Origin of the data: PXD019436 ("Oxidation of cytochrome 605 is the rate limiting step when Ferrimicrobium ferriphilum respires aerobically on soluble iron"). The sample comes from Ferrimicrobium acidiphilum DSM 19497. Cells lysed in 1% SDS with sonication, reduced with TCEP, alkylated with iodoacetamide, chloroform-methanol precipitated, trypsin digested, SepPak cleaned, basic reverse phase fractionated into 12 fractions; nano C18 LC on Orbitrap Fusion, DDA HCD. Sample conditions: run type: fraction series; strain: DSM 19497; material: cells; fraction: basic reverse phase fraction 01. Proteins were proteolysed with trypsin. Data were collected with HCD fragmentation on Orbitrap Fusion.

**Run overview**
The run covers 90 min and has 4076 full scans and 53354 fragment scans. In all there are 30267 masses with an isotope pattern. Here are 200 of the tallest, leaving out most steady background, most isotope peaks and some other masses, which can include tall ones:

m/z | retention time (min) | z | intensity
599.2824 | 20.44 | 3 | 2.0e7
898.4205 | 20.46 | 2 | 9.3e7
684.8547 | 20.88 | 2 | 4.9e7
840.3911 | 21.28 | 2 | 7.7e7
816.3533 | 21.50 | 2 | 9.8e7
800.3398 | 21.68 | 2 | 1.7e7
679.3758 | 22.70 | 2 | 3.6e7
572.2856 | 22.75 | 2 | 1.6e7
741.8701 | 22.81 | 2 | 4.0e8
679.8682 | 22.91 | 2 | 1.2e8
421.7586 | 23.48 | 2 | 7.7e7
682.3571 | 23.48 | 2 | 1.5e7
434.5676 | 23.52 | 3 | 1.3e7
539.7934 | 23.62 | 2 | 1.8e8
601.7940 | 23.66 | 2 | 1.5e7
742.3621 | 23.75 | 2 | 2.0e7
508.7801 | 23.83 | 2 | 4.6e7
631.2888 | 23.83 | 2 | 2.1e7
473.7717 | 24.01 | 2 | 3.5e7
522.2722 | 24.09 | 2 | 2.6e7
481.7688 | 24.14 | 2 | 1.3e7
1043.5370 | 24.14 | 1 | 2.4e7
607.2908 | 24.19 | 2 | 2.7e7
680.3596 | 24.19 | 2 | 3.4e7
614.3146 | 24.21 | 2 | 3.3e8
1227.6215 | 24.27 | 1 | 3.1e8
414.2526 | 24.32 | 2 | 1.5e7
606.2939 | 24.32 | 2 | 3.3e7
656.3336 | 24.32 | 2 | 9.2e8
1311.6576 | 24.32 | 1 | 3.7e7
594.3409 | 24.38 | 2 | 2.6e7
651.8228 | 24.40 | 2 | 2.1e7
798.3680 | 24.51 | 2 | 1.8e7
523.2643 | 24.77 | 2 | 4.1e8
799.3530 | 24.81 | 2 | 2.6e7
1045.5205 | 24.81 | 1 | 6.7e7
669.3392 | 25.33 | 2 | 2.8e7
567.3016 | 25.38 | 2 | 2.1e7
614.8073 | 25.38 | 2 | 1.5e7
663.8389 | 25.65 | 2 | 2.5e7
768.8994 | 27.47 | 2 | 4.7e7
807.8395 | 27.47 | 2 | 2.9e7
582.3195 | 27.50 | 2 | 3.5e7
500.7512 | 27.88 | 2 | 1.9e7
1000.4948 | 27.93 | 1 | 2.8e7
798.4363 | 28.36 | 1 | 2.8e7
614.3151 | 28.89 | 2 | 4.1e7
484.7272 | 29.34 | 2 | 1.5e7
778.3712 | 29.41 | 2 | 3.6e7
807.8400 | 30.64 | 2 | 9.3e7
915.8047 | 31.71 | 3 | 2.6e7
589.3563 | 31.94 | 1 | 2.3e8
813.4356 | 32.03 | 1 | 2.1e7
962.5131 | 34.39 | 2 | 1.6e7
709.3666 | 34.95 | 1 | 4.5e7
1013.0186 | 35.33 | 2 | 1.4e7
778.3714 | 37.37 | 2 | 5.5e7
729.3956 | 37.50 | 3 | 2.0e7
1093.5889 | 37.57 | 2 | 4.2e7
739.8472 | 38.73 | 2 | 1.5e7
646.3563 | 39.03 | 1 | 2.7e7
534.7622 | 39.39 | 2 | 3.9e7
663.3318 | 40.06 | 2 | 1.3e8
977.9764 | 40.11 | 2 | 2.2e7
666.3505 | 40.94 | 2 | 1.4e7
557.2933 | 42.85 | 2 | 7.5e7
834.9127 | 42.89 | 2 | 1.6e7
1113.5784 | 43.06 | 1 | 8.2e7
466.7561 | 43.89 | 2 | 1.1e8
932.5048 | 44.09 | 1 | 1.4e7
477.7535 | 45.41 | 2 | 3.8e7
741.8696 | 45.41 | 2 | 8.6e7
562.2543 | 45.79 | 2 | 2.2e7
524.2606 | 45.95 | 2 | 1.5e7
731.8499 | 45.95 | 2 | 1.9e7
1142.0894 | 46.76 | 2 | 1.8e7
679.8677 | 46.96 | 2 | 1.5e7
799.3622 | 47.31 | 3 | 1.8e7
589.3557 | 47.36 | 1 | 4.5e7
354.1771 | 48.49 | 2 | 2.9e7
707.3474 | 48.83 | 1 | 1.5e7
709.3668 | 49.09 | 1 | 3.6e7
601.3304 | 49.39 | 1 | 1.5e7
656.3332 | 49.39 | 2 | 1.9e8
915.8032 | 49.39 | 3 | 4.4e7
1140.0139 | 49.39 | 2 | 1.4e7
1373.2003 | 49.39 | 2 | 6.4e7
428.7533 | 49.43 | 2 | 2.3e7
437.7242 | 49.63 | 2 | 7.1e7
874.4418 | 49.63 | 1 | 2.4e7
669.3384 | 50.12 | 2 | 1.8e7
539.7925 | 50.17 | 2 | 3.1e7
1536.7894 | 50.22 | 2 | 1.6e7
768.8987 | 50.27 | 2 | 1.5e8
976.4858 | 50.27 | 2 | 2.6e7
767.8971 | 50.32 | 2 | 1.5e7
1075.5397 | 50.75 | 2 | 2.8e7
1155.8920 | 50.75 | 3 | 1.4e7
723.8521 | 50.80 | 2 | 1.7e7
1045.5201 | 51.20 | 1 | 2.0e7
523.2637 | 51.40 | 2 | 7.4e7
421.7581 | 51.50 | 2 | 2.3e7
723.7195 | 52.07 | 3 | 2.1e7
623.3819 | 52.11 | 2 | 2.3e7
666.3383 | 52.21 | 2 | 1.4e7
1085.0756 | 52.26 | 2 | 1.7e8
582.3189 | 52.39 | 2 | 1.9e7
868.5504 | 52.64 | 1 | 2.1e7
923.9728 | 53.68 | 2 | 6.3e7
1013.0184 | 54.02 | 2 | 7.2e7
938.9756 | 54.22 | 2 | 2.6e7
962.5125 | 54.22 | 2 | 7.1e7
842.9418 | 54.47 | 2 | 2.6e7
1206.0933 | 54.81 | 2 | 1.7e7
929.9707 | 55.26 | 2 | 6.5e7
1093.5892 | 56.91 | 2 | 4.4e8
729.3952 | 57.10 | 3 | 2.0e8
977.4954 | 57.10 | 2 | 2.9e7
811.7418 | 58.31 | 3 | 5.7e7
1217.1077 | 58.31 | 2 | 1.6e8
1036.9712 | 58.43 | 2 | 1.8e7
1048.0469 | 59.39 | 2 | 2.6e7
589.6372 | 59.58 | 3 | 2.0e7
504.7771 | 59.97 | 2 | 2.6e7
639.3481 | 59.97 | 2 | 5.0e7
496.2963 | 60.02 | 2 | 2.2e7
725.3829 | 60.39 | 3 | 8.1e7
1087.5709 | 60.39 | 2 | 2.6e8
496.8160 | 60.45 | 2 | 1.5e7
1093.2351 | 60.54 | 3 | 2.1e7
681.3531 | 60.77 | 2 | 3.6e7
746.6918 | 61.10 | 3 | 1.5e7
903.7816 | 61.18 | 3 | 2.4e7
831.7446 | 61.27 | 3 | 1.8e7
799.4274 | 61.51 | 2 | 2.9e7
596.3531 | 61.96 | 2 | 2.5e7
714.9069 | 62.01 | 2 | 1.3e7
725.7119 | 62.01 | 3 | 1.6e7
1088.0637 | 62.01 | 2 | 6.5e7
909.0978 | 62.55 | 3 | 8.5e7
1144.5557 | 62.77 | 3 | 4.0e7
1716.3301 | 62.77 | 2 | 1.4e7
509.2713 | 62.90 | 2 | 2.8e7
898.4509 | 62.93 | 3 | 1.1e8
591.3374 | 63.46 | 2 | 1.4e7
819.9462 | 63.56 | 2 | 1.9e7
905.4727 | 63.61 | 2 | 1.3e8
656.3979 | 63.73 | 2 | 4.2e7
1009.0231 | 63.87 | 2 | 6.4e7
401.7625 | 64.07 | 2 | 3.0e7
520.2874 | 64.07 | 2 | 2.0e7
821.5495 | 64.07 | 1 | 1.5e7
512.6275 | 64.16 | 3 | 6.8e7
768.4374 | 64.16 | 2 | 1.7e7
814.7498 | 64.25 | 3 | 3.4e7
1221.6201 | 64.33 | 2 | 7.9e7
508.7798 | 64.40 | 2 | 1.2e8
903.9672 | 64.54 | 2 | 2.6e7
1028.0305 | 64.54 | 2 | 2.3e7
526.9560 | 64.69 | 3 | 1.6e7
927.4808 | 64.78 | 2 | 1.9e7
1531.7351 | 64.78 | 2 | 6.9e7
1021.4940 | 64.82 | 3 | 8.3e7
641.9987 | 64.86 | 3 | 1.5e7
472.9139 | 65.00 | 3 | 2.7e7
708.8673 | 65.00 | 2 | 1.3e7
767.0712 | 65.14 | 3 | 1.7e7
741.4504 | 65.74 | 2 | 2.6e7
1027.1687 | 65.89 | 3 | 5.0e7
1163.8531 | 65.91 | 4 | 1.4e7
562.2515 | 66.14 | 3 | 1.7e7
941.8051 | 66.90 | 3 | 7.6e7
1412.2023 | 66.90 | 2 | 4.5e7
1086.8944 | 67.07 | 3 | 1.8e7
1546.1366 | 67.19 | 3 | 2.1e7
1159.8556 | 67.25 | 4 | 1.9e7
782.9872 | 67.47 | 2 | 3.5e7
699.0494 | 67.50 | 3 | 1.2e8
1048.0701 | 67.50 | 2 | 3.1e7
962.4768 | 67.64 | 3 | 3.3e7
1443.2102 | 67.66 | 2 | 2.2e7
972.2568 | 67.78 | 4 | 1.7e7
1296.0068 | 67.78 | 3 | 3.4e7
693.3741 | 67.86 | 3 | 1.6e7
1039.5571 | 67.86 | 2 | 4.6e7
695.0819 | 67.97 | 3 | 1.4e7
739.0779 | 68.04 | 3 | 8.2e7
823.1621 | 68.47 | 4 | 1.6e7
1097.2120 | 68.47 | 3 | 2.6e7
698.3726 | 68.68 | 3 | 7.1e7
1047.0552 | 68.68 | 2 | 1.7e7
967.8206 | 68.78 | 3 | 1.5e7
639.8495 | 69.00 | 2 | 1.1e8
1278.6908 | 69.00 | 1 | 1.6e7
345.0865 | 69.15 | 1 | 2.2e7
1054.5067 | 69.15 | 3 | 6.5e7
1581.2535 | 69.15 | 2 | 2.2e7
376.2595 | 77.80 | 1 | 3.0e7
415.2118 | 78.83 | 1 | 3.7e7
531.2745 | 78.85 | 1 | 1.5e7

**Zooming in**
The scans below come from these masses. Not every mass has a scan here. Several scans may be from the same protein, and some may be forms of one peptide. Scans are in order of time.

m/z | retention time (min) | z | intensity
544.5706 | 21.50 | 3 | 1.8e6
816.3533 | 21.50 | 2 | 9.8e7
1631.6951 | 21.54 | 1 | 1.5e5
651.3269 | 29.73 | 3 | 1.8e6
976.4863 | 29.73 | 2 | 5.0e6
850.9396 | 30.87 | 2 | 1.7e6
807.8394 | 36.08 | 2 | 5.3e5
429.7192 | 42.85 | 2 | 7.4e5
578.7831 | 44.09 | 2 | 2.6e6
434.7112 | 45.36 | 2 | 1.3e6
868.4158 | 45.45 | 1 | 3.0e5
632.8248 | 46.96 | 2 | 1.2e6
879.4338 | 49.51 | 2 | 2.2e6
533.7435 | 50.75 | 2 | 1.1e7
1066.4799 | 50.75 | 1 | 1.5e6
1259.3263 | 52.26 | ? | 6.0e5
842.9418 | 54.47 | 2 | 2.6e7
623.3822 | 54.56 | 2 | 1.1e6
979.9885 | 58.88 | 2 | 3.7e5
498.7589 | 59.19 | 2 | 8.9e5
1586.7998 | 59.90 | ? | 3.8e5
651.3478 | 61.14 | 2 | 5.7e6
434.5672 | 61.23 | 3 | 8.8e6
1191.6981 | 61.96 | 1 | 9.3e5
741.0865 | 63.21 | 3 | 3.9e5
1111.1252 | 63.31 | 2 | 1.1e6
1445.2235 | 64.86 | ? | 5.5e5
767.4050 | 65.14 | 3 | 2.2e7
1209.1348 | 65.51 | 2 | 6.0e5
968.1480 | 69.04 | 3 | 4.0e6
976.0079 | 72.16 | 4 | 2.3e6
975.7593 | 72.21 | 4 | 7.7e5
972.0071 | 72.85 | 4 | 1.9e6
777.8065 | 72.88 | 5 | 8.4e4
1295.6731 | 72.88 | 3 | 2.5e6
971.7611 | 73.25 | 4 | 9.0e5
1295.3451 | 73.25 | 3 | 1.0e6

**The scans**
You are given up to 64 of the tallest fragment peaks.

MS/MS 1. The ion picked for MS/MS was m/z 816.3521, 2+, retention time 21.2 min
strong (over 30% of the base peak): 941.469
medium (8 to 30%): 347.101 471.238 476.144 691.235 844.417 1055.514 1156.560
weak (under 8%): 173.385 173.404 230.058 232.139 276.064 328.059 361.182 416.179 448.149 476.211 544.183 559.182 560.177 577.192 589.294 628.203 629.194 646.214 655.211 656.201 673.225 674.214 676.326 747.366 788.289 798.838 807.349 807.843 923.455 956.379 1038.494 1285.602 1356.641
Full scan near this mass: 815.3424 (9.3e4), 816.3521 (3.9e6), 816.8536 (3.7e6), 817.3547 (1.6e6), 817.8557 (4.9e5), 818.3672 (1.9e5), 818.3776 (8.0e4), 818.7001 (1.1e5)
Peak assignments: y2 (232.139), b2 (276.064), b3 (347.101), y3 (361.182), internal-AETN (416.179), a4 (448.149), y9++ (471.238), b4 (476.144), y4 (476.211), b5-H2O (559.182), b5 (577.192), y5 (589.294), b6-H2O (673.225), b6-NH3 (674.214), y6 (676.326), b6 (691.235), y7 (747.366), b7 (788.289), p-H2O++ (807.349), p-NH3++ (807.843), y8 (844.417), y9-H2O (923.455), y9 (941.469), b9 (956.379), y10-NH3 (1038.494), y10 (1055.514), y11 (1156.560), y12 (1285.602), y13 (1356.641)
Best hit: C[+57.0215]DAETNPPASIDEGR
Estimated probability: 0.99
From: Phage tail sheath protein (FEAC_28460, A0A0D8FR14)

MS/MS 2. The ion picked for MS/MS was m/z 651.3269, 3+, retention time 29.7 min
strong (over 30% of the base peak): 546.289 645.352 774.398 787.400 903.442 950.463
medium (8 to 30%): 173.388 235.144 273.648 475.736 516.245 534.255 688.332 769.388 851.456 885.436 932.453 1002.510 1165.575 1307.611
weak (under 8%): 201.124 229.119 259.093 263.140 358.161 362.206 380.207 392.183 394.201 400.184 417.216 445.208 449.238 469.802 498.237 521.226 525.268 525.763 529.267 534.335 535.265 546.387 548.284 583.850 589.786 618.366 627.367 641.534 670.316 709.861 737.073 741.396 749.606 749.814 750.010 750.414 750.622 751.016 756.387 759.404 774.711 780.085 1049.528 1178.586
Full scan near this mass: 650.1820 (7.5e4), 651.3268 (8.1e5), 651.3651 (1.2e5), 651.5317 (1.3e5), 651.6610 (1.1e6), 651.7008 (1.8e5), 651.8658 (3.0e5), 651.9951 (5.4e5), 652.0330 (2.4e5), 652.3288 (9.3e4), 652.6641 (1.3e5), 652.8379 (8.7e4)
Peak assignments: internal-VE-CO (201.124), internal-VE (229.119), internal-VY-CO (235.144), internal-EE (259.093), internal-VY (263.140), y5++ (273.648), internal-VEE (358.161), y3 (362.206), internal-YVE (392.183), internal-PSSQ (400.184), internal-PGVY (417.216), b4-H2O (445.208), y4 (449.238), b5-H2O (516.245), internal-YVEE (521.226), y5-NH3 (529.267), b5 (534.255), y5 (546.289), y6 (645.352), b7-H2O (670.316), b7 (688.332), y13++ (709.861), y7-H2O (756.387), a8 (759.404), b8-H2O (769.388), y7 (774.398), b8 (787.400), y8-H2O (885.436), y8 (903.442), b9-H2O (932.453), b9 (950.463), y9 (1002.510), b10 (1049.528), y10 (1165.575), b11 (1178.586), b12 (1307.611)
Best hit: PTYTAPGVYVEEVPSSQK
Estimated probability: 0.99
From: Phage tail sheath protein (FEAC_28460, A0A0D8FR14)

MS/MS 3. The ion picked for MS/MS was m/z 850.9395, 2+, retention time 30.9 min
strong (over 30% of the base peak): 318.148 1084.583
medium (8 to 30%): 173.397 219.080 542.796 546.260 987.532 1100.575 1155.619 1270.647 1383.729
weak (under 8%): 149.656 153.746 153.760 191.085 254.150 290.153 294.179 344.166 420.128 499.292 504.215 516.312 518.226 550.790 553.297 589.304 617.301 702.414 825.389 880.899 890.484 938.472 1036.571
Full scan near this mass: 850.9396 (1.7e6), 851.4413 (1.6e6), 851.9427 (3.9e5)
Peak assignments: a2 (191.085), b2 (219.080), b3-CH4SO (254.150), a3 (290.153), b3 (318.148), y4-NH3 (499.292), y4 (516.312), y10++ (542.796), b5 (546.260), b6-CH4SO (553.297), a6 (589.304), b6 (617.301), y6 (702.414), y8 (890.484), y9 (987.532), y10 (1084.583), y11 (1155.619), y12 (1270.647), y13 (1383.729)
Best hit: M[+15.9949]AVLDAPPGMSVQQIK
Estimated probability: 0.99
From: Phage tail sheath protein (FEAC_28460, A0A0D8FR14)

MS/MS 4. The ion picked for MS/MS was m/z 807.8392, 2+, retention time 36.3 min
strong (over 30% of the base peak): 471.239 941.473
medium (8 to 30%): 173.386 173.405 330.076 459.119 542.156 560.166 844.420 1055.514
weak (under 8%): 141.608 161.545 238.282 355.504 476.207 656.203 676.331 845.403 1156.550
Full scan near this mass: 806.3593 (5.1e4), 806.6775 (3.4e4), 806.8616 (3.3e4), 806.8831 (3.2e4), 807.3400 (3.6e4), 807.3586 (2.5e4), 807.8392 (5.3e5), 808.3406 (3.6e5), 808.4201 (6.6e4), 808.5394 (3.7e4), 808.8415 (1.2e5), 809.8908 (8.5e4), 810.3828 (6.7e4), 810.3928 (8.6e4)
Against scan 1, this peptide measures about 17.03 Da lighter. The peaks in common include that scan's y4, y6, y8, y9, y9++, y10 and y11. Shifted by that mass: scan 1's b3 to 330.076, b4 to 459.119, b5 to 560.166.
Peak assignments: b3 (330.076), b4 (459.119), y9++ (471.239), y4 (476.207), b5-H2O (542.156), b5 (560.166), b6-H2O (656.203), y6 (676.331), y8 (844.420), y9 (941.473), y10 (1055.514), y11 (1156.550)
Best hit: C[+39.9949]DAETNPPASIDEGR
Estimated probability: 0.70
From: Phage tail sheath protein (FEAC_28460, A0A0D8FR14), if the peptide is right

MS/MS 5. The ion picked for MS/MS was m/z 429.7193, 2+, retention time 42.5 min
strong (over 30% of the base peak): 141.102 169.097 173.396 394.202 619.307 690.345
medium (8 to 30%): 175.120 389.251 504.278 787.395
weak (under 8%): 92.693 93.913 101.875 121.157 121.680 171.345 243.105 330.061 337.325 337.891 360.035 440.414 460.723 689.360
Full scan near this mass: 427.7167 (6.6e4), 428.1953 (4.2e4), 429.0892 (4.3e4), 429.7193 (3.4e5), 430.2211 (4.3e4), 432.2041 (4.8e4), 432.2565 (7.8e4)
Peak assignments: a2 (141.102), b2 (169.097), y1 (175.120), y3 (389.251), y7++ (394.202), y4 (504.278), y5 (619.307), y6 (690.345), y7 (787.395)
Best hit: APAN[+0.9840]DTIR
Estimated probability: 0.99
From: Phage tail sheath protein (FEAC_28460, A0A0D8FR14)

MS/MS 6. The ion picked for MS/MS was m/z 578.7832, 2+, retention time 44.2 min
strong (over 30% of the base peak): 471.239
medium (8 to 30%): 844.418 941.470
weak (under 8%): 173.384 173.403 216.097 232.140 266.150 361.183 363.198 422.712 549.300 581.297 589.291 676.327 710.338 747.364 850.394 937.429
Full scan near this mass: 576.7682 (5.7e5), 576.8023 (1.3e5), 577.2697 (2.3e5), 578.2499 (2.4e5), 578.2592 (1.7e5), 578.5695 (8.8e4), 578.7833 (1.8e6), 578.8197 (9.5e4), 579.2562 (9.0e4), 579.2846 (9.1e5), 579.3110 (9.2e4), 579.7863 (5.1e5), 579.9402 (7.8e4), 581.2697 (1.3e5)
Relative to scan 1, the neutral mass is about 475.14 Da lighter. Recurring here: scan 1's y2, y3, y5, y6, y7, y8, y9 and y9++. Shifted by that mass: that scan's b6 to 216.097 (b2 here).
Peak assignments: b2 (216.097), y2 (232.140), internal-PPA (266.150), y3 (361.183), y8++ (422.712), y9++ (471.239), internal-PPASID (581.297), y5 (589.291), y6 (676.327), y7 (747.364), y8 (844.418), y9 (941.470)
Best hit: TNPPASIDEGR
Estimated probability: 0.99
From: Phage tail sheath protein (FEAC_28460, A0A0D8FR14)

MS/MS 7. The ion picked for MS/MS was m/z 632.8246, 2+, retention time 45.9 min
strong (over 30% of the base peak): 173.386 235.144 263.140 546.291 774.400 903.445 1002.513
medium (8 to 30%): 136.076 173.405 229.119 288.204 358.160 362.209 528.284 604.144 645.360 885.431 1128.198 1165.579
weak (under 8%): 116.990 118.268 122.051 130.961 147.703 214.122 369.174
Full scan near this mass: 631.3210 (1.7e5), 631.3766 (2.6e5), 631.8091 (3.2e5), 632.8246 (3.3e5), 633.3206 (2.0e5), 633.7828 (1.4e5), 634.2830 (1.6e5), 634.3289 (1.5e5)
Relative to scan 2, this peptide measures about 687.32 Da lighter. The peaks in common include scan 2's y5, y6, y7, y9 and y10. Moved by the same mass: that scan's b9 to 263.140 (b2 here), b10 to 362.209 (b3 here).
Peak assignments: Imm-Y (136.076), internal-VE (229.119), a2 (235.144), b2 (263.140), internal-VEE (358.160), b3 (362.209), y5-H2O (528.284), y5 (546.291), y6 (645.360), y7 (774.400), b8-H2O (885.431), b8 (903.445), y9 (1002.513), y10 (1165.579)
Best hit: VYVEEVPSSQK
Estimated probability: 0.99
From: Phage tail sheath protein (FEAC_28460, A0A0D8FR14)

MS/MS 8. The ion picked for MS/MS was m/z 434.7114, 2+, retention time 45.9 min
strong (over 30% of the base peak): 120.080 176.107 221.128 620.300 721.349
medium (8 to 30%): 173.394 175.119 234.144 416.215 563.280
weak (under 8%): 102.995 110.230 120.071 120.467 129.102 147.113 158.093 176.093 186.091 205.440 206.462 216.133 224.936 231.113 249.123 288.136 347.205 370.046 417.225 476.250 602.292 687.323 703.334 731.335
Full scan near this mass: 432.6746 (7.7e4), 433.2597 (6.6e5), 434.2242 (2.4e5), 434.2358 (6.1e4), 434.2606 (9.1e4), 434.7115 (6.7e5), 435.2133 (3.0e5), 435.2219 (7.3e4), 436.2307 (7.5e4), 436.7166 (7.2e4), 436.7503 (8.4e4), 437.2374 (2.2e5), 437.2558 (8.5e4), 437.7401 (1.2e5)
Peak assignments: Imm-F (120.080), y1-NH3 (158.093), y1 (175.119), a2 (221.128), b2-H2O (231.113), b2 (249.123), b3-H2O (288.136), y3 (347.205), y4 (476.250), y5 (563.280), y6-H2O (602.292), y6 (620.300), y7-H2O (703.334), y7 (721.349)
Best hit: FTGSETAR
Estimated probability: 0.99
From: Phage tail sheath protein (FEAC_28460, A0A0D8FR14)

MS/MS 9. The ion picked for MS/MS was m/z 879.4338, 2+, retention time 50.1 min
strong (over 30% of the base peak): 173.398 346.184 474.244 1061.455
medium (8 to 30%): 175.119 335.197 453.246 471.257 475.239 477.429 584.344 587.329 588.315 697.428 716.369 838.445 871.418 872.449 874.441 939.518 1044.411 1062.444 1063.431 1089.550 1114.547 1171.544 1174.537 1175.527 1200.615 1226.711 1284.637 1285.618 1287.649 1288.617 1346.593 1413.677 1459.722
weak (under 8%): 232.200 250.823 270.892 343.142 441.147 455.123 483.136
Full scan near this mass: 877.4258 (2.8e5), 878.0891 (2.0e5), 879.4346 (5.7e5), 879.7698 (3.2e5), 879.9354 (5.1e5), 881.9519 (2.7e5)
Peak assignments: y1 (175.119), y3 (346.184), b5-H2O (453.246), b5 (471.257), y4 (474.244), b6 (584.344), y5 (587.329), b7 (697.428), y6 (716.369), y9-NH3 (1044.411), y9 (1061.455), b11 (1171.544), y10 (1174.537), b12 (1284.637), y13 (1459.722)
Best hit: AVQTALIGHC[+47.9847]ELQGNR
Estimated probability: 0.85
From: Phage tail sheath protein (FEAC_28460, A0A0D8FR14)

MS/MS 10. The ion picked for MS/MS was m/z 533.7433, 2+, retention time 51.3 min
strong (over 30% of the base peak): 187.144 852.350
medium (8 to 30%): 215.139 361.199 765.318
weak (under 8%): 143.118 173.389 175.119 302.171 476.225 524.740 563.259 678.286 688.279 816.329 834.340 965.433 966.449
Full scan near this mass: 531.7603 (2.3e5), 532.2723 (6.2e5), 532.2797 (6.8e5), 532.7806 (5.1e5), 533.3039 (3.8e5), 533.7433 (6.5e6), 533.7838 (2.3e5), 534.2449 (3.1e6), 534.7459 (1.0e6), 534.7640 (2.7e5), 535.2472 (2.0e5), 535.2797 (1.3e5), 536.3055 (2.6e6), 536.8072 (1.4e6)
Peak assignments: y1 (175.119), a2 (187.144), b2 (215.139), b3 (302.171), y2 (361.199), y3 (476.225), p-H2O++ (524.740), y4 (563.259), y5 (678.286), b7-H2O (688.279), y6 (765.318), y7-H2O (834.340), y7 (852.350), y8 (965.433)
Best hit: TLSSDSDWR
Estimated probability: 0.99
From: Phage tail sheath protein (FEAC_28460, A0A0D8FR14)

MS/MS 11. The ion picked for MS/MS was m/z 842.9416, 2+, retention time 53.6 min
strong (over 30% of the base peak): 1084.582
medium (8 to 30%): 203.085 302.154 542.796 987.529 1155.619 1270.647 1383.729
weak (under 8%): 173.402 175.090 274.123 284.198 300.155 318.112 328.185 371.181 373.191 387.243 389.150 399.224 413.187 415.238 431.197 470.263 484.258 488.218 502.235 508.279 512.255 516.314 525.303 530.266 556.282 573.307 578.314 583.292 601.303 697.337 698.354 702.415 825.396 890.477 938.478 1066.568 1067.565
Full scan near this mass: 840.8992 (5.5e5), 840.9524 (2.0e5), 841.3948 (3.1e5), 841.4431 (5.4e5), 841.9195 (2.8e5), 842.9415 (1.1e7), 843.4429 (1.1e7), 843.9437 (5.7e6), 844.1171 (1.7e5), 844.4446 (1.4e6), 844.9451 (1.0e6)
Relative to scan 3, the neutral mass is about 16.00 Da lighter. The peaks in common include that scan's y6, y8, y9, y10, y10++, y11, y12 and y13. Moved by the same mass: scan 3's b2 to 203.085, b3 to 302.154, b5 to 530.266, b6 to 601.303.
Peak assignments: a2 (175.090), b2 (203.085), internal-AVL (284.198), internal-LDA (300.155), b3 (302.154), internal-VLD (328.185), a4 (387.243), internal-AVLD (399.224), b4 (415.238), b5-H2O (512.255), y4 (516.314), b5 (530.266), y10++ (542.796), a6 (573.307), y11++ (578.314), b6-H2O (583.292), b6 (601.303), b7 (698.354), y6 (702.415), y8 (890.477), y9 (987.529), y10-H2O (1066.568), y10-NH3 (1067.565), y10 (1084.582), y11 (1155.619), y12 (1270.647), y13 (1383.729)
Best hit: MAVLDAPPGMSVQQIK
Estimated probability: 0.99
From: Phage tail sheath protein (FEAC_28460, A0A0D8FR14)

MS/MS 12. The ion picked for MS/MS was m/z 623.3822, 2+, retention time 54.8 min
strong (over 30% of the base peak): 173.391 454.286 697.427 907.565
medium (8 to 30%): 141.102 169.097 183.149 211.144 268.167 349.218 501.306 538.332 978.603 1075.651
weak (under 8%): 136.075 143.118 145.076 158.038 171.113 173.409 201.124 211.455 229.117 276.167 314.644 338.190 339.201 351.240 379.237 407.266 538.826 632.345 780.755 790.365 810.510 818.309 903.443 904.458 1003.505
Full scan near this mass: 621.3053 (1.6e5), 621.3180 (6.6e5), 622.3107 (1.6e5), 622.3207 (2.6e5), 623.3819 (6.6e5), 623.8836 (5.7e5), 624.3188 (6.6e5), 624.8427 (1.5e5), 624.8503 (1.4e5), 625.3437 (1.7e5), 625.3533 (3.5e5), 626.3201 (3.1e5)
Peak assignments: internal-AP-CO (141.102), a2 (143.118), internal-AP (169.097), b2 (171.113), internal-PL-CO (183.149), internal-VT (201.124), internal-PL (211.144), b3 (268.167), b4 (339.201), y7++ (349.218), internal-PAPL (379.237), internal-PLPV (407.266), y9++ (454.286), y5 (501.306), y11++ (538.332), y7 (697.427), y8 (810.510), y9 (907.565), y10 (978.603), y11 (1075.651)
Best hit: VAPAPLPVPVTGK
Estimated probability: 0.99
From: Phage tail sheath protein (FEAC_28460, A0A0D8FR14)

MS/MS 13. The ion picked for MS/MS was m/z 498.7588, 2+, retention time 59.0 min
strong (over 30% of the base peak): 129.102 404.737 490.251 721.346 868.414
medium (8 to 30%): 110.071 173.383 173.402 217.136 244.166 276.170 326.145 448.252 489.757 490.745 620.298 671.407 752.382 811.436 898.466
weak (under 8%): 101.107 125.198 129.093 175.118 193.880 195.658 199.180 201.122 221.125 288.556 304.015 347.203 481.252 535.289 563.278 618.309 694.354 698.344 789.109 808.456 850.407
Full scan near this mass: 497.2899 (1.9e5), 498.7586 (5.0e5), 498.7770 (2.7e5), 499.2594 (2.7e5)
Relative to scan 8, this peptide measures about 128.09 Da heavier. The peaks in common include that scan's y1, y3, y5, y6 and y7.
Peak assignments: a1 (101.107), y1 (175.118), b2 (276.170), y3 (347.203), p-H2O++ (489.757), y5 (563.278), y6 (620.298), y7 (721.346), y8-H2O (850.407), y8 (868.414)
Best hit: KFTGSETAR
Estimated probability: 0.99
From: Phage tail sheath protein (FEAC_28460, A0A0D8FR14)

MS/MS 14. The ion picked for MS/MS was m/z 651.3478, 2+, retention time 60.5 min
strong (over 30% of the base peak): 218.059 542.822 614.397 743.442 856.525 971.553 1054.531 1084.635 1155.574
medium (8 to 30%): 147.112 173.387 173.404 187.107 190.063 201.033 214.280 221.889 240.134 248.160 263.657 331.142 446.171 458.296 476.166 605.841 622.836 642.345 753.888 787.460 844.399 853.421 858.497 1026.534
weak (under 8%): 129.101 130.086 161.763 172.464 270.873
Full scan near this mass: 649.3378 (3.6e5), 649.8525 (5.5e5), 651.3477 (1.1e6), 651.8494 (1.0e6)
Peak assignments: y1-H2O (129.101), y1-NH3 (130.086), y1 (147.112), a2 (190.063), b2 (218.059), y2 (248.160), b3 (331.142), b4 (446.171), y4 (458.296), y9++ (542.822), y5 (614.397), y10++ (622.836), p-H2O++ (642.345), y6 (743.442), b7 (844.399), y7 (856.525), y8 (971.553), a9 (1026.534), b9 (1054.531), y9 (1084.635), b10 (1155.574)
Best hit: GC[+57.0215]LDIERPITK
Estimated probability: 0.99
From: Phage tail sheath protein (FEAC_28460, A0A0D8FR14)

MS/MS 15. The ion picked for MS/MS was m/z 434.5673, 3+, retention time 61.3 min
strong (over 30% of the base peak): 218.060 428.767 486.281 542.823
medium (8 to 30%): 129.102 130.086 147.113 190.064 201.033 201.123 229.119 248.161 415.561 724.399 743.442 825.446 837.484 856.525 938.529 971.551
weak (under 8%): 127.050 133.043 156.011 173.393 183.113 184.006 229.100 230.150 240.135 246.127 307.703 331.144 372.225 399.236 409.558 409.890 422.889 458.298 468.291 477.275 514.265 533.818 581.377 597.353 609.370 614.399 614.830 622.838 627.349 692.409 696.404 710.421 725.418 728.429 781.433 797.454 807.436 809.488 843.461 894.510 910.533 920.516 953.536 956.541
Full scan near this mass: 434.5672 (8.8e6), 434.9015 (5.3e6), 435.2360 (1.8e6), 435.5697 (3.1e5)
Same neutral mass as scan 14, at another charge. Shared peaks include that scan's y2, y4, y5, y6, y7, y8, y9++ and y10++.
Peak assignments: y1-H2O (129.102), y1-NH3 (130.086), Imm-C(cam) (133.043), y1 (147.113), a2 (190.064), internal-LD-CO (201.123), b2 (218.060), internal-LD (229.119), y2-H2O (230.150), y2 (248.161), y5++ (307.703), b3 (331.144), y6++ (372.225), internal-IER (399.236), y10+++ (415.561), y7++ (428.767), y4 (458.298), internal-RPIT (468.291), y8-H2O++ (477.275), y8++ (486.281), internal-DIER (514.265), y9-H2O++ (533.818), y9++ (542.823), y5 (614.399), y10++ (622.838), y6 (743.442), y7 (856.525), y8-H2O (953.536), y8 (971.551)
Best hit: GC[+57.0215]LDIERPITK
Estimated probability: 0.99
From: Phage tail sheath protein (FEAC_28460, A0A0D8FR14)

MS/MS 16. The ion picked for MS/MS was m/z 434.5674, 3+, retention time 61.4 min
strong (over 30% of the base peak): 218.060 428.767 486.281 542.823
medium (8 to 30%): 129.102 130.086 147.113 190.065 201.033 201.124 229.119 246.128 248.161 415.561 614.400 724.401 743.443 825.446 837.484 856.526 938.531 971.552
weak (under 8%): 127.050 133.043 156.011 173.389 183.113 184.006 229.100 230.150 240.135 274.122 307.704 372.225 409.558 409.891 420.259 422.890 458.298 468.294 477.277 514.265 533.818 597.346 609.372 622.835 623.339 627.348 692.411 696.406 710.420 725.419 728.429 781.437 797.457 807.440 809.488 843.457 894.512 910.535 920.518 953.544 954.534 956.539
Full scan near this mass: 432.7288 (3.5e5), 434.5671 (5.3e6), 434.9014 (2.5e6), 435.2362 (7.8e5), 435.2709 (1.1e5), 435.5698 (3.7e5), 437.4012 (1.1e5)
Same precursor as scan 15 and at about the same time. The peaks in common include that scan's y6++, y7, y7++, y8, y8++, y9++, y10++ and y10+++.
Peak assignments: y1-H2O (129.102), y1-NH3 (130.086), Imm-C(cam) (133.043), y1 (147.113), a2 (190.065), internal-LD-CO (201.124), b2 (218.060), internal-LD (229.119), y2-H2O (230.150), internal-C[+57.0215]L-CO (246.128), y2 (248.161), internal-C[+57.0215]L (274.122), y5++ (307.704), y6++ (372.225), y10+++ (415.561), y7++ (428.767), y4 (458.298), internal-RPIT (468.294), y8-H2O++ (477.277), y8++ (486.281), internal-DIER (514.265), y9-H2O++ (533.818), y9++ (542.823), y5 (614.400), y10++ (622.835), y10++ 13C (623.339), y6 (743.443), y7 (856.526), y8-H2O (953.544), y8-NH3 (954.534), y8 (971.552)
Best hit: GC[+57.0215]LDIERPITK
Estimated probability: 0.99
From: Phage tail sheath protein (FEAC_28460, A0A0D8FR14)

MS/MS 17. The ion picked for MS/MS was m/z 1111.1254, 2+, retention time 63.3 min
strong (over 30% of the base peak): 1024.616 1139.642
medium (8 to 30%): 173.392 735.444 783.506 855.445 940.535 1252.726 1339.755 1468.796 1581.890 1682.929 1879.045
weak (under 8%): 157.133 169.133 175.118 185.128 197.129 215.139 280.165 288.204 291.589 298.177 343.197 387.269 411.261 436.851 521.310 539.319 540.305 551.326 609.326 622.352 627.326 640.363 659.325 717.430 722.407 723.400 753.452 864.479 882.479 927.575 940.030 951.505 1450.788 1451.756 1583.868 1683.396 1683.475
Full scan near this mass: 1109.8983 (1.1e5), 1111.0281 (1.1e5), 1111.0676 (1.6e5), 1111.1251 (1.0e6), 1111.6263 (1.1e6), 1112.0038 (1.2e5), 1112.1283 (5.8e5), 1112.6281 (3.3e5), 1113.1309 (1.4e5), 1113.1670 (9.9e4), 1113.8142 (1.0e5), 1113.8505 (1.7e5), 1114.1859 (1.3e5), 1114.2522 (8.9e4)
Peak assignments: a2 (157.133), internal-PV-CO (169.133), y1 (175.118), b2 (185.128), internal-PV (197.129), internal-TI (215.139), internal-TPV-H2O (280.165), y2 (288.204), internal-TPV (298.177), b4 (343.197), y3 (387.269), internal-PVTI (411.261), b6-H2O (521.310), b6 (539.319), internal-PVTIE (540.305), b7-H2O (622.352), b7 (640.363), b8-H2O (735.444), b8 (753.452), y7 (783.506), b9-H2O (864.479), b9 (882.479), y9 (927.575), y18++ (940.030), y18++ 13C (940.535), b10-H2O (951.505), y10 (1024.616), y11 (1139.642), y12 (1252.726), y13 (1339.755), y14-H2O (1450.788), y14-NH3 (1451.756), y14 (1468.796), y15 (1581.890), y16 (1682.929), y18 (1879.045)
Best hit: ALGTPVTIESIDPGSPISVVIR
Estimated probability: 0.99
From: Phage tail sheath protein (FEAC_28460, A0A0D8FR14)

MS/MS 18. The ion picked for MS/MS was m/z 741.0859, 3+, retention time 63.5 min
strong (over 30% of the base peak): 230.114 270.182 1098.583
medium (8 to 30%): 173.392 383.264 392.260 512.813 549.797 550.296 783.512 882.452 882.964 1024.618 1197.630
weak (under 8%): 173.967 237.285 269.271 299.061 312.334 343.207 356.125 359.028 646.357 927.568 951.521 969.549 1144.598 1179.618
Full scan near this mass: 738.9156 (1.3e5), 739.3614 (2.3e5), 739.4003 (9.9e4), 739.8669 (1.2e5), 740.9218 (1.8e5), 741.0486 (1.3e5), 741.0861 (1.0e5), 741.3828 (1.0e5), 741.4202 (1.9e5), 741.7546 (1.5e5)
The same neutral mass as scan 17, in a different charge state and at about the same time. The peaks in common include that scan's y7, y9 and y10.
Peak assignments: y7++ (392.260), y10++ (512.813), y7 (783.512), y9 (927.568), b10-H2O (951.521), y10 (1024.618), b12 (1197.630)
Best hit: ALGTPVTIESIDPGSPISVVIR
Estimated probability: 0.60
From: Phage tail sheath protein (FEAC_28460, A0A0D8FR14), if the peptide is right

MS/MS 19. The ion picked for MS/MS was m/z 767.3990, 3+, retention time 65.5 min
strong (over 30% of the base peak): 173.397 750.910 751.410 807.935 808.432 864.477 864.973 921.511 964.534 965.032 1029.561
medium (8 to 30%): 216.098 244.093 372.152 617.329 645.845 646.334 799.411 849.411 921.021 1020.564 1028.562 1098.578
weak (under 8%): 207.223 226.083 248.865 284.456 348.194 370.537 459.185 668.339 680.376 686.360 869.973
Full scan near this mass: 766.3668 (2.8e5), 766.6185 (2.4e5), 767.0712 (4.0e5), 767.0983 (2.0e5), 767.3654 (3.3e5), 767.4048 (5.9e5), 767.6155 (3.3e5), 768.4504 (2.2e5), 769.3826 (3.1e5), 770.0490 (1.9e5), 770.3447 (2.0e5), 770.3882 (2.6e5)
Peak assignments: a2 (216.098), b2-H2O (226.083), b2 (244.093), b3 (372.152), b4 (459.185), y11++ (646.334), b6-NH3 (668.339), y13++ (751.410), y14-H2O++ (799.411), y14++ (808.432), y15++ (864.973), y16++ (921.511), y17++ (965.032), y18-NH3++ (1020.564)
Best hit: NEQSLLNPIGIN[+0.9840]C[+57.0215]IRPFGTR
Estimated probability: 0.35
Other candidates: NEQSLLN[+0.9840]PIGINC[+57.0215]IRPFGTR - 0.20; NEQSLLNPIGINC[+57.0215]IRPFGTR with an M+1 precursor - 0.20
From: Phage tail sheath protein (FEAC_28460, A0A0D8FR14), if the peptide is right

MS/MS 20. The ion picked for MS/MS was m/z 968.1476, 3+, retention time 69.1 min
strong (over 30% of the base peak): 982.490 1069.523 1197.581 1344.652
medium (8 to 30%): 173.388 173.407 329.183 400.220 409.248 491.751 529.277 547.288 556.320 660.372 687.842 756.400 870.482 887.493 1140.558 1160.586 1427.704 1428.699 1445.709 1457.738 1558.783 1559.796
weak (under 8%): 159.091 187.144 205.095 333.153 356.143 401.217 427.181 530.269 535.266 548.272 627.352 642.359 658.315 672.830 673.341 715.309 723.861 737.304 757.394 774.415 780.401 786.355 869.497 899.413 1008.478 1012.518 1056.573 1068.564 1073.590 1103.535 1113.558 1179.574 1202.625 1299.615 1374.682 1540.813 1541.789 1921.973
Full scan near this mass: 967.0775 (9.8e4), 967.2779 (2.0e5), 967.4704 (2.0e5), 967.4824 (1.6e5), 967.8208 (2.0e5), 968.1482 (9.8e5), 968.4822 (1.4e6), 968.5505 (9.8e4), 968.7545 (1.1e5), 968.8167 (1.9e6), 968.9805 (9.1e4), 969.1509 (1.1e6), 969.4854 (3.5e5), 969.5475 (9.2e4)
Peak assignments: Imm-W (159.091), a2 (187.144), b3 (329.183), b4 (400.220), y3 (409.248), internal-PEEA (427.181), y8++ (491.751), b5-H2O (529.277), b5-NH3 (530.269), y9++ (535.266), b5 (547.288), y4 (556.320), y5 (627.352), b6-H2O (642.359), b6 (660.372), y12++ (672.830), y6 (756.400), b8-NH3 (757.394), b8 (774.415), b9-H2O (869.497), b9-NH3 (870.482), b9 (887.493), y8 (982.490), y18++ (1008.478), y9 (1069.523), b10 (1073.590), y10 (1140.558), y11-H2O (1179.574), y11 (1197.581), b11 (1202.625), y12 (1344.652), b13 (1374.682), b14-H2O (1427.704), b14-NH3 (1428.699), b14 (1445.709), y13 (1457.738), b15 (1558.783), b15 13C (1559.796)
Best hit: TLNAFLGGLWQ[+0.9840]DGALFGASPEEAFYVK
Estimated probability: 0.98
From: Phage tail sheath protein (FEAC_28460, A0A0D8FR14)

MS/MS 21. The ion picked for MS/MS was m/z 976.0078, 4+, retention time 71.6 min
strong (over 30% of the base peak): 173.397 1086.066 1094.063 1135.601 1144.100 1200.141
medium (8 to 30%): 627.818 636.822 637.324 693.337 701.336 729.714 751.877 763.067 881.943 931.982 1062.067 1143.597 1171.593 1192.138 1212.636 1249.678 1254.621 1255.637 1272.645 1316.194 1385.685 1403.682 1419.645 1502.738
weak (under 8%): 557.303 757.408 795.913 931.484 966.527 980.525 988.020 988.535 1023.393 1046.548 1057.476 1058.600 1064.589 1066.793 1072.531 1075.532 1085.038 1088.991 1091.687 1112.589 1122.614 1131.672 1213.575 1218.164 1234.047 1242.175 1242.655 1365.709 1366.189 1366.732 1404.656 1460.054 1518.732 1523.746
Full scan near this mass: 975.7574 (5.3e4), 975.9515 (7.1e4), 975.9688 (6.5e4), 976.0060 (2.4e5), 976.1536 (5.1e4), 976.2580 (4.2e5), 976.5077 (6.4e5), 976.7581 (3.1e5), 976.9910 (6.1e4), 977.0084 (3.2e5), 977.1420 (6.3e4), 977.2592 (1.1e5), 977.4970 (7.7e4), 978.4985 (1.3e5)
Peak assignments: b6 (557.303), y12-NH3++ (701.336), y20+++ (729.714), y13-NH3++ (751.877), b8 (757.408), y14++ (795.913), y16++ (881.943), y17++ (931.484), y17++ 13C (931.982), y18++ (988.020), y20-CH4SO++ (1062.067), b11 (1072.531), y20-H2O++ (1085.038), y20++ (1094.063), y21++ (1143.597), y21++ 13C (1144.100), b12 (1171.593), y22++ (1200.141), y23++ (1249.678), b13-H2O (1254.621), b13-NH3 (1255.637), b13 (1272.645), y25++ (1365.709), b14-H2O (1385.685), b14 (1403.682), b15 (1502.738)
Best hit: TGIN[+0.9840]GLSIADEVTMVIVPDLVTAATRPDGTIDLAM[+15.9949]WK
Estimated probability: 0.70
Other candidates: TGIN[+0.9840]GLSIADEVTMVIVPDLVTAATRPDGTIDLAMW[+15.9949]K - 0.10
From: Phage tail sheath protein (FEAC_28460, A0A0D8FR14), if the peptide is right

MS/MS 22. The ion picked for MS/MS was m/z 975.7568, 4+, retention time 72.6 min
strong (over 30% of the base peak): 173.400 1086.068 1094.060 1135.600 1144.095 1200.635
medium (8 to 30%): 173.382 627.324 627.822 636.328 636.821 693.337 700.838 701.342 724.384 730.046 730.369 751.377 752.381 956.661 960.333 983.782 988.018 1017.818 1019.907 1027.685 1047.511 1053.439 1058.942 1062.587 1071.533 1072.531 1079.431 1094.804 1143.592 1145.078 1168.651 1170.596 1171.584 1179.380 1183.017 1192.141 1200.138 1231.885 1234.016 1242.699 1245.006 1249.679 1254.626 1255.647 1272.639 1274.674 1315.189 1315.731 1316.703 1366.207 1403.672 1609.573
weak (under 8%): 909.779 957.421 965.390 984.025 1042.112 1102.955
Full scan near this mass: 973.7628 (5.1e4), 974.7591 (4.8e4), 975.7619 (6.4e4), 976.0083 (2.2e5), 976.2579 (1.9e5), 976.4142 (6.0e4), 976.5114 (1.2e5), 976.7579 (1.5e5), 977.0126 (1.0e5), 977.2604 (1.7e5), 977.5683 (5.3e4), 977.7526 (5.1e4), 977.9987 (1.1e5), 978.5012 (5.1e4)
Peak assignments: y12-NH3++ (701.342), y13-H2O++ (751.377), y18++ (988.018), b11 (1071.533), b11 13C (1072.531), y20++ (1094.060), y21++ (1143.592), y21++ 13C (1144.095), b12 (1170.596), y22++ (1200.138), y22++ 13C (1200.635), y23++ (1249.679), b13-NH3 (1254.626), y24++ (1315.189)
Best hit: TGINGLSIADEVTMVIVPDLVTAATRPDGTIDLAM[+15.9949]WK
Estimated probability: 0.35
From: Phage tail sheath protein (FEAC_28460, A0A0D8FR14), if the peptide is right

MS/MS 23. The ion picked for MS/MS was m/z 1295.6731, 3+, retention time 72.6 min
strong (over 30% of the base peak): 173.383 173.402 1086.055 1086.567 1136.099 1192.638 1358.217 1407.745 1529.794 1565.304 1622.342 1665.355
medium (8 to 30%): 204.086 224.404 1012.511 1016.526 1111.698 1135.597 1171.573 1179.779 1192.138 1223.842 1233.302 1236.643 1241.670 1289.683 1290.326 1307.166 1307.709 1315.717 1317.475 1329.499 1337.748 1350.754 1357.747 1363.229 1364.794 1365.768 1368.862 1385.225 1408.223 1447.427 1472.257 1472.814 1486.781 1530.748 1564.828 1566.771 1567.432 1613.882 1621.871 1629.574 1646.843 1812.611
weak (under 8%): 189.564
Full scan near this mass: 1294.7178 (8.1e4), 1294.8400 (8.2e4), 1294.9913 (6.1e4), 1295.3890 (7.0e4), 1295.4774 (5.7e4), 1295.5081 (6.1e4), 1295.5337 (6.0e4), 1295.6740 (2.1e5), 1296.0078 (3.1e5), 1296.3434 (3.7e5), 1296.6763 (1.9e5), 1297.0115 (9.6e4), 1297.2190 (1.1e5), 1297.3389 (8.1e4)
Peak assignments: nothing assigned
Best hit: no peptide assigned

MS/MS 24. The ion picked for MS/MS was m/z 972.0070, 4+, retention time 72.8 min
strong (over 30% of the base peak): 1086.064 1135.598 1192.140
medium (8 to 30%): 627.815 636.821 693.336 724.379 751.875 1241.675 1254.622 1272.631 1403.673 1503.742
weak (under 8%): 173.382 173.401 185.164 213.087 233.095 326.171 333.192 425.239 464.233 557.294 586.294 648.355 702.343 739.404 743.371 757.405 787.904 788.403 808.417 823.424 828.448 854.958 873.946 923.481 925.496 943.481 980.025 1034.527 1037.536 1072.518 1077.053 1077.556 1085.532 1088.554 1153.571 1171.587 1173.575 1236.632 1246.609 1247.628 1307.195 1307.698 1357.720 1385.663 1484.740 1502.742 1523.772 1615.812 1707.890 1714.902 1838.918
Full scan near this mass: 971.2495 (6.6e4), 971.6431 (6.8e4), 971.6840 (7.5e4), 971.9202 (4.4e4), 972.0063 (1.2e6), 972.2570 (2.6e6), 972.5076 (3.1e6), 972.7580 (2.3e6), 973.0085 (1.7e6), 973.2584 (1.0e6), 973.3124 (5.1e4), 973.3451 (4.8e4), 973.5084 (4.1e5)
Peak assignments: internal-PD (213.087), internal-TM (233.095), internal-PDL (326.171), y2 (333.192), internal-IVPD (425.239), y3 (464.233), b6 (557.294), y5 (648.355), y20+++ (724.379), b8-H2O (739.404), b8 (757.405), y14++ (787.904), y14++ 13C (788.403), y15++ (823.424), b9 (828.448), y16++ (873.946), y17++ (923.481), b10 (943.481), y18++ (980.025), y9 (1034.527), y19++ (1037.536), b11 (1072.518), y20-H2O++ (1077.053), y20-NH3++ (1077.556), y20++ (1086.064), y21++ (1135.598), b12-H2O (1153.571), b12 (1171.587), y22++ (1192.140), y23++ (1241.675), y11 (1246.609), b13-H2O (1254.622), b13 (1272.631), y24++ (1307.195), y24++ 13C (1307.698), y25++ (1357.720), b14-H2O (1385.663), b14 (1403.673), b15-H2O (1484.740), b15 (1502.742), b15 13C (1503.742), b17 (1714.902)
Best hit: TGIN[+0.9840]GLSIADEVTMVIVPDLVTAATRPDGTIDLAMWK
Estimated probability: 0.90
From: Phage tail sheath protein (FEAC_28460, A0A0D8FR14)

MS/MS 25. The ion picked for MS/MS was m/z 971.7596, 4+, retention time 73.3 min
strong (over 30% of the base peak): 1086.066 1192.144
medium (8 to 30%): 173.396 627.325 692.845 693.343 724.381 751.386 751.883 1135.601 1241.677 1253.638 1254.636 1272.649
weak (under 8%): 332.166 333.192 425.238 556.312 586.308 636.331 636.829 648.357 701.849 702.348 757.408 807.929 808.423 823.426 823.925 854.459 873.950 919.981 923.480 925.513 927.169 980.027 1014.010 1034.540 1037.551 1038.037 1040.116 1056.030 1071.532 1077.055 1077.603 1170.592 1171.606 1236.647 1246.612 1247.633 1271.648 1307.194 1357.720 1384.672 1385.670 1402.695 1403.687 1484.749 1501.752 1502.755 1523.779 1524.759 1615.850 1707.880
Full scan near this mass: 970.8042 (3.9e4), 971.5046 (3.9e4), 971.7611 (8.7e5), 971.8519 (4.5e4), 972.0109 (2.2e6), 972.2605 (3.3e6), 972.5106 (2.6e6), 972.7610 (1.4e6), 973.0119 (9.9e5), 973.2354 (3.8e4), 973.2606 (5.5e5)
Relative to scan 24, the neutral mass is about 0.99 Da lighter. Recurring here: that scan's y19++, y20++, y20+++, y21++, y22++, y23++, y24++ and y25++. Shifted by that mass: that scan's b6 to 556.312, b11 to 1071.532, b12 to 1170.592, b13 to 1271.648, b14 to 1402.695.
Peak assignments: internal-VTM (332.166), y2 (333.192), internal-IVPD (425.238), b6 (556.312), y5 (648.357), y12-NH3++ (693.343), y20+++ (724.381), y21+++ (757.408), y15++ (823.426), y15++ 13C (823.925), y16++ (873.950), y17++ (923.480), y18++ (980.027), y9 (1034.540), y19++ (1037.551), b11 (1071.532), y20-H2O++ (1077.055), y20++ (1086.066), y21++ (1135.601), b12 (1170.592), y22++ (1192.144), y23++ (1241.677), y11 (1246.612), b13-H2O (1253.638), b13-NH3 (1254.636), b13 (1271.648), b13 13C (1272.649), y24++ (1307.194), y25++ (1357.720), b14-H2O (1384.672), b14-NH3 (1385.670), b14 (1402.695), b14 13C (1403.687), b15-NH3 (1484.749), b15 (1501.752), b15 13C (1502.755)
Best hit: TGINGLSIADEVTMVIVPDLVTAATRPDGTIDLAMWK
Estimated probability: 0.99
From: Phage tail sheath protein (FEAC_28460, A0A0D8FR14)

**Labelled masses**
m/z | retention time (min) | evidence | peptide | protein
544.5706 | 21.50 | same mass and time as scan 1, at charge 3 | C[+57.0215]DAETNPPASIDEGR | Phage tail sheath protein (A0A0D8FR14)
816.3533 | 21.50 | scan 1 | C[+57.0215]DAETNPPASIDEGR | Phage tail sheath protein (A0A0D8FR14)
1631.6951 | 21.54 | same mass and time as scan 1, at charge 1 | C[+57.0215]DAETNPPASIDEGR | Phage tail sheath protein (A0A0D8FR14)
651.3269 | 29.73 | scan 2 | PTYTAPGVYVEEVPSSQK | Phage tail sheath protein (A0A0D8FR14)
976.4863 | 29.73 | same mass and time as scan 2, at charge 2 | PTYTAPGVYVEEVPSSQK | Phage tail sheath protein (A0A0D8FR14)
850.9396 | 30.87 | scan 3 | M[+15.9949]AVLDAPPGMSVQQIK | Phage tail sheath protein (A0A0D8FR14)
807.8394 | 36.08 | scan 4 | C[+39.9949]DAETNPPASIDEGR (uncertain) | Phage tail sheath protein (A0A0D8FR14), if the peptide is right
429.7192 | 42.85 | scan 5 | APAN[+0.9840]DTIR | Phage tail sheath protein (A0A0D8FR14)
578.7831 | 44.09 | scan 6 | TNPPASIDEGR | Phage tail sheath protein (A0A0D8FR14)
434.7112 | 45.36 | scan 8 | FTGSETAR | Phage tail sheath protein (A0A0D8FR14)
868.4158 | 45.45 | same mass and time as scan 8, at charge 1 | FTGSETAR | Phage tail sheath protein (A0A0D8FR14)
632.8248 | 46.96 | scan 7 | VYVEEVPSSQK | Phage tail sheath protein (A0A0D8FR14)
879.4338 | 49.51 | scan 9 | AVQTALIGHC[+47.9847]ELQGNR | Phage tail sheath protein (A0A0D8FR14)
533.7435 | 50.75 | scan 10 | TLSSDSDWR | Phage tail sheath protein (A0A0D8FR14)
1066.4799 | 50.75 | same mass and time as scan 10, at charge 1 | TLSSDSDWR | Phage tail sheath protein (A0A0D8FR14)
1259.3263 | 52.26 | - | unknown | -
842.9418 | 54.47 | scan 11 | MAVLDAPPGMSVQQIK | Phage tail sheath protein (A0A0D8FR14)
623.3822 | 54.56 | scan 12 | VAPAPLPVPVTGK | Phage tail sheath protein (A0A0D8FR14)
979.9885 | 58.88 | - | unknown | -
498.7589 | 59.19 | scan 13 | KFTGSETAR | Phage tail sheath protein (A0A0D8FR14)
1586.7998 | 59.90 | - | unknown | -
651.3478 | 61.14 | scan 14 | GC[+57.0215]LDIERPITK | Phage tail sheath protein (A0A0D8FR14)
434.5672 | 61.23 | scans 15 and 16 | GC[+57.0215]LDIERPITK | Phage tail sheath protein (A0A0D8FR14)
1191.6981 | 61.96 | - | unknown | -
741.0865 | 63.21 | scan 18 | ALGTPVTIESIDPGSPISVVIR (uncertain) | Phage tail sheath protein (A0A0D8FR14), if the peptide is right
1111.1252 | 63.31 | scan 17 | ALGTPVTIESIDPGSPISVVIR | Phage tail sheath protein (A0A0D8FR14)
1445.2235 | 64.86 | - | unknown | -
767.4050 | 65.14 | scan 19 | NEQSLLNPIGIN[+0.9840]C[+57.0215]IRPFGTR (only a guess) | Phage tail sheath protein (A0A0D8FR14), if the peptide is right
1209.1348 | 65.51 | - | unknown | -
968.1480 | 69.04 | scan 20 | TLNAFLGGLWQ[+0.9840]DGALFGASPEEAFYVK | Phage tail sheath protein (A0A0D8FR14)
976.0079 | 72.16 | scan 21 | TGIN[+0.9840]GLSIADEVTMVIVPDLVTAATRPDGTIDLAM[+15.9949]WK (uncertain) | Phage tail sheath protein (A0A0D8FR14), if the peptide is right
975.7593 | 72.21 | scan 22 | TGINGLSIADEVTMVIVPDLVTAATRPDGTIDLAM[+15.9949]WK (only a guess) | Phage tail sheath protein (A0A0D8FR14), if the peptide is right
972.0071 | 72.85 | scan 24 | TGIN[+0.9840]GLSIADEVTMVIVPDLVTAATRPDGTIDLAMWK | Phage tail sheath protein (A0A0D8FR14)
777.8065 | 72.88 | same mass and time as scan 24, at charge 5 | TGIN[+0.9840]GLSIADEVTMVIVPDLVTAATRPDGTIDLAMWK | Phage tail sheath protein (A0A0D8FR14)
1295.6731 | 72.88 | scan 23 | unknown | -
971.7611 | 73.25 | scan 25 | TGINGLSIADEVTMVIVPDLVTAATRPDGTIDLAMWK | Phage tail sheath protein (A0A0D8FR14)
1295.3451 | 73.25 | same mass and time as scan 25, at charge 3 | TGINGLSIADEVTMVIVPDLVTAATRPDGTIDLAMWK | Phage tail sheath protein (A0A0D8FR14)

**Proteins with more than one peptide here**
- Scans 1, 2, 3, 5, 6, 7, 8, 9, 10, 11, 12, 13, 14, 15, 16, 17, 20, 24 and 25: 15 peptides of Phage tail sheath protein (FEAC_28460, A0A0D8FR14). These scans cover residues 2-19, 113-134, 210-300, 359-377, 406-414 and 452-493 of its 521 residues. Scans 4, 18, 19, 21 and 22 may belong here too.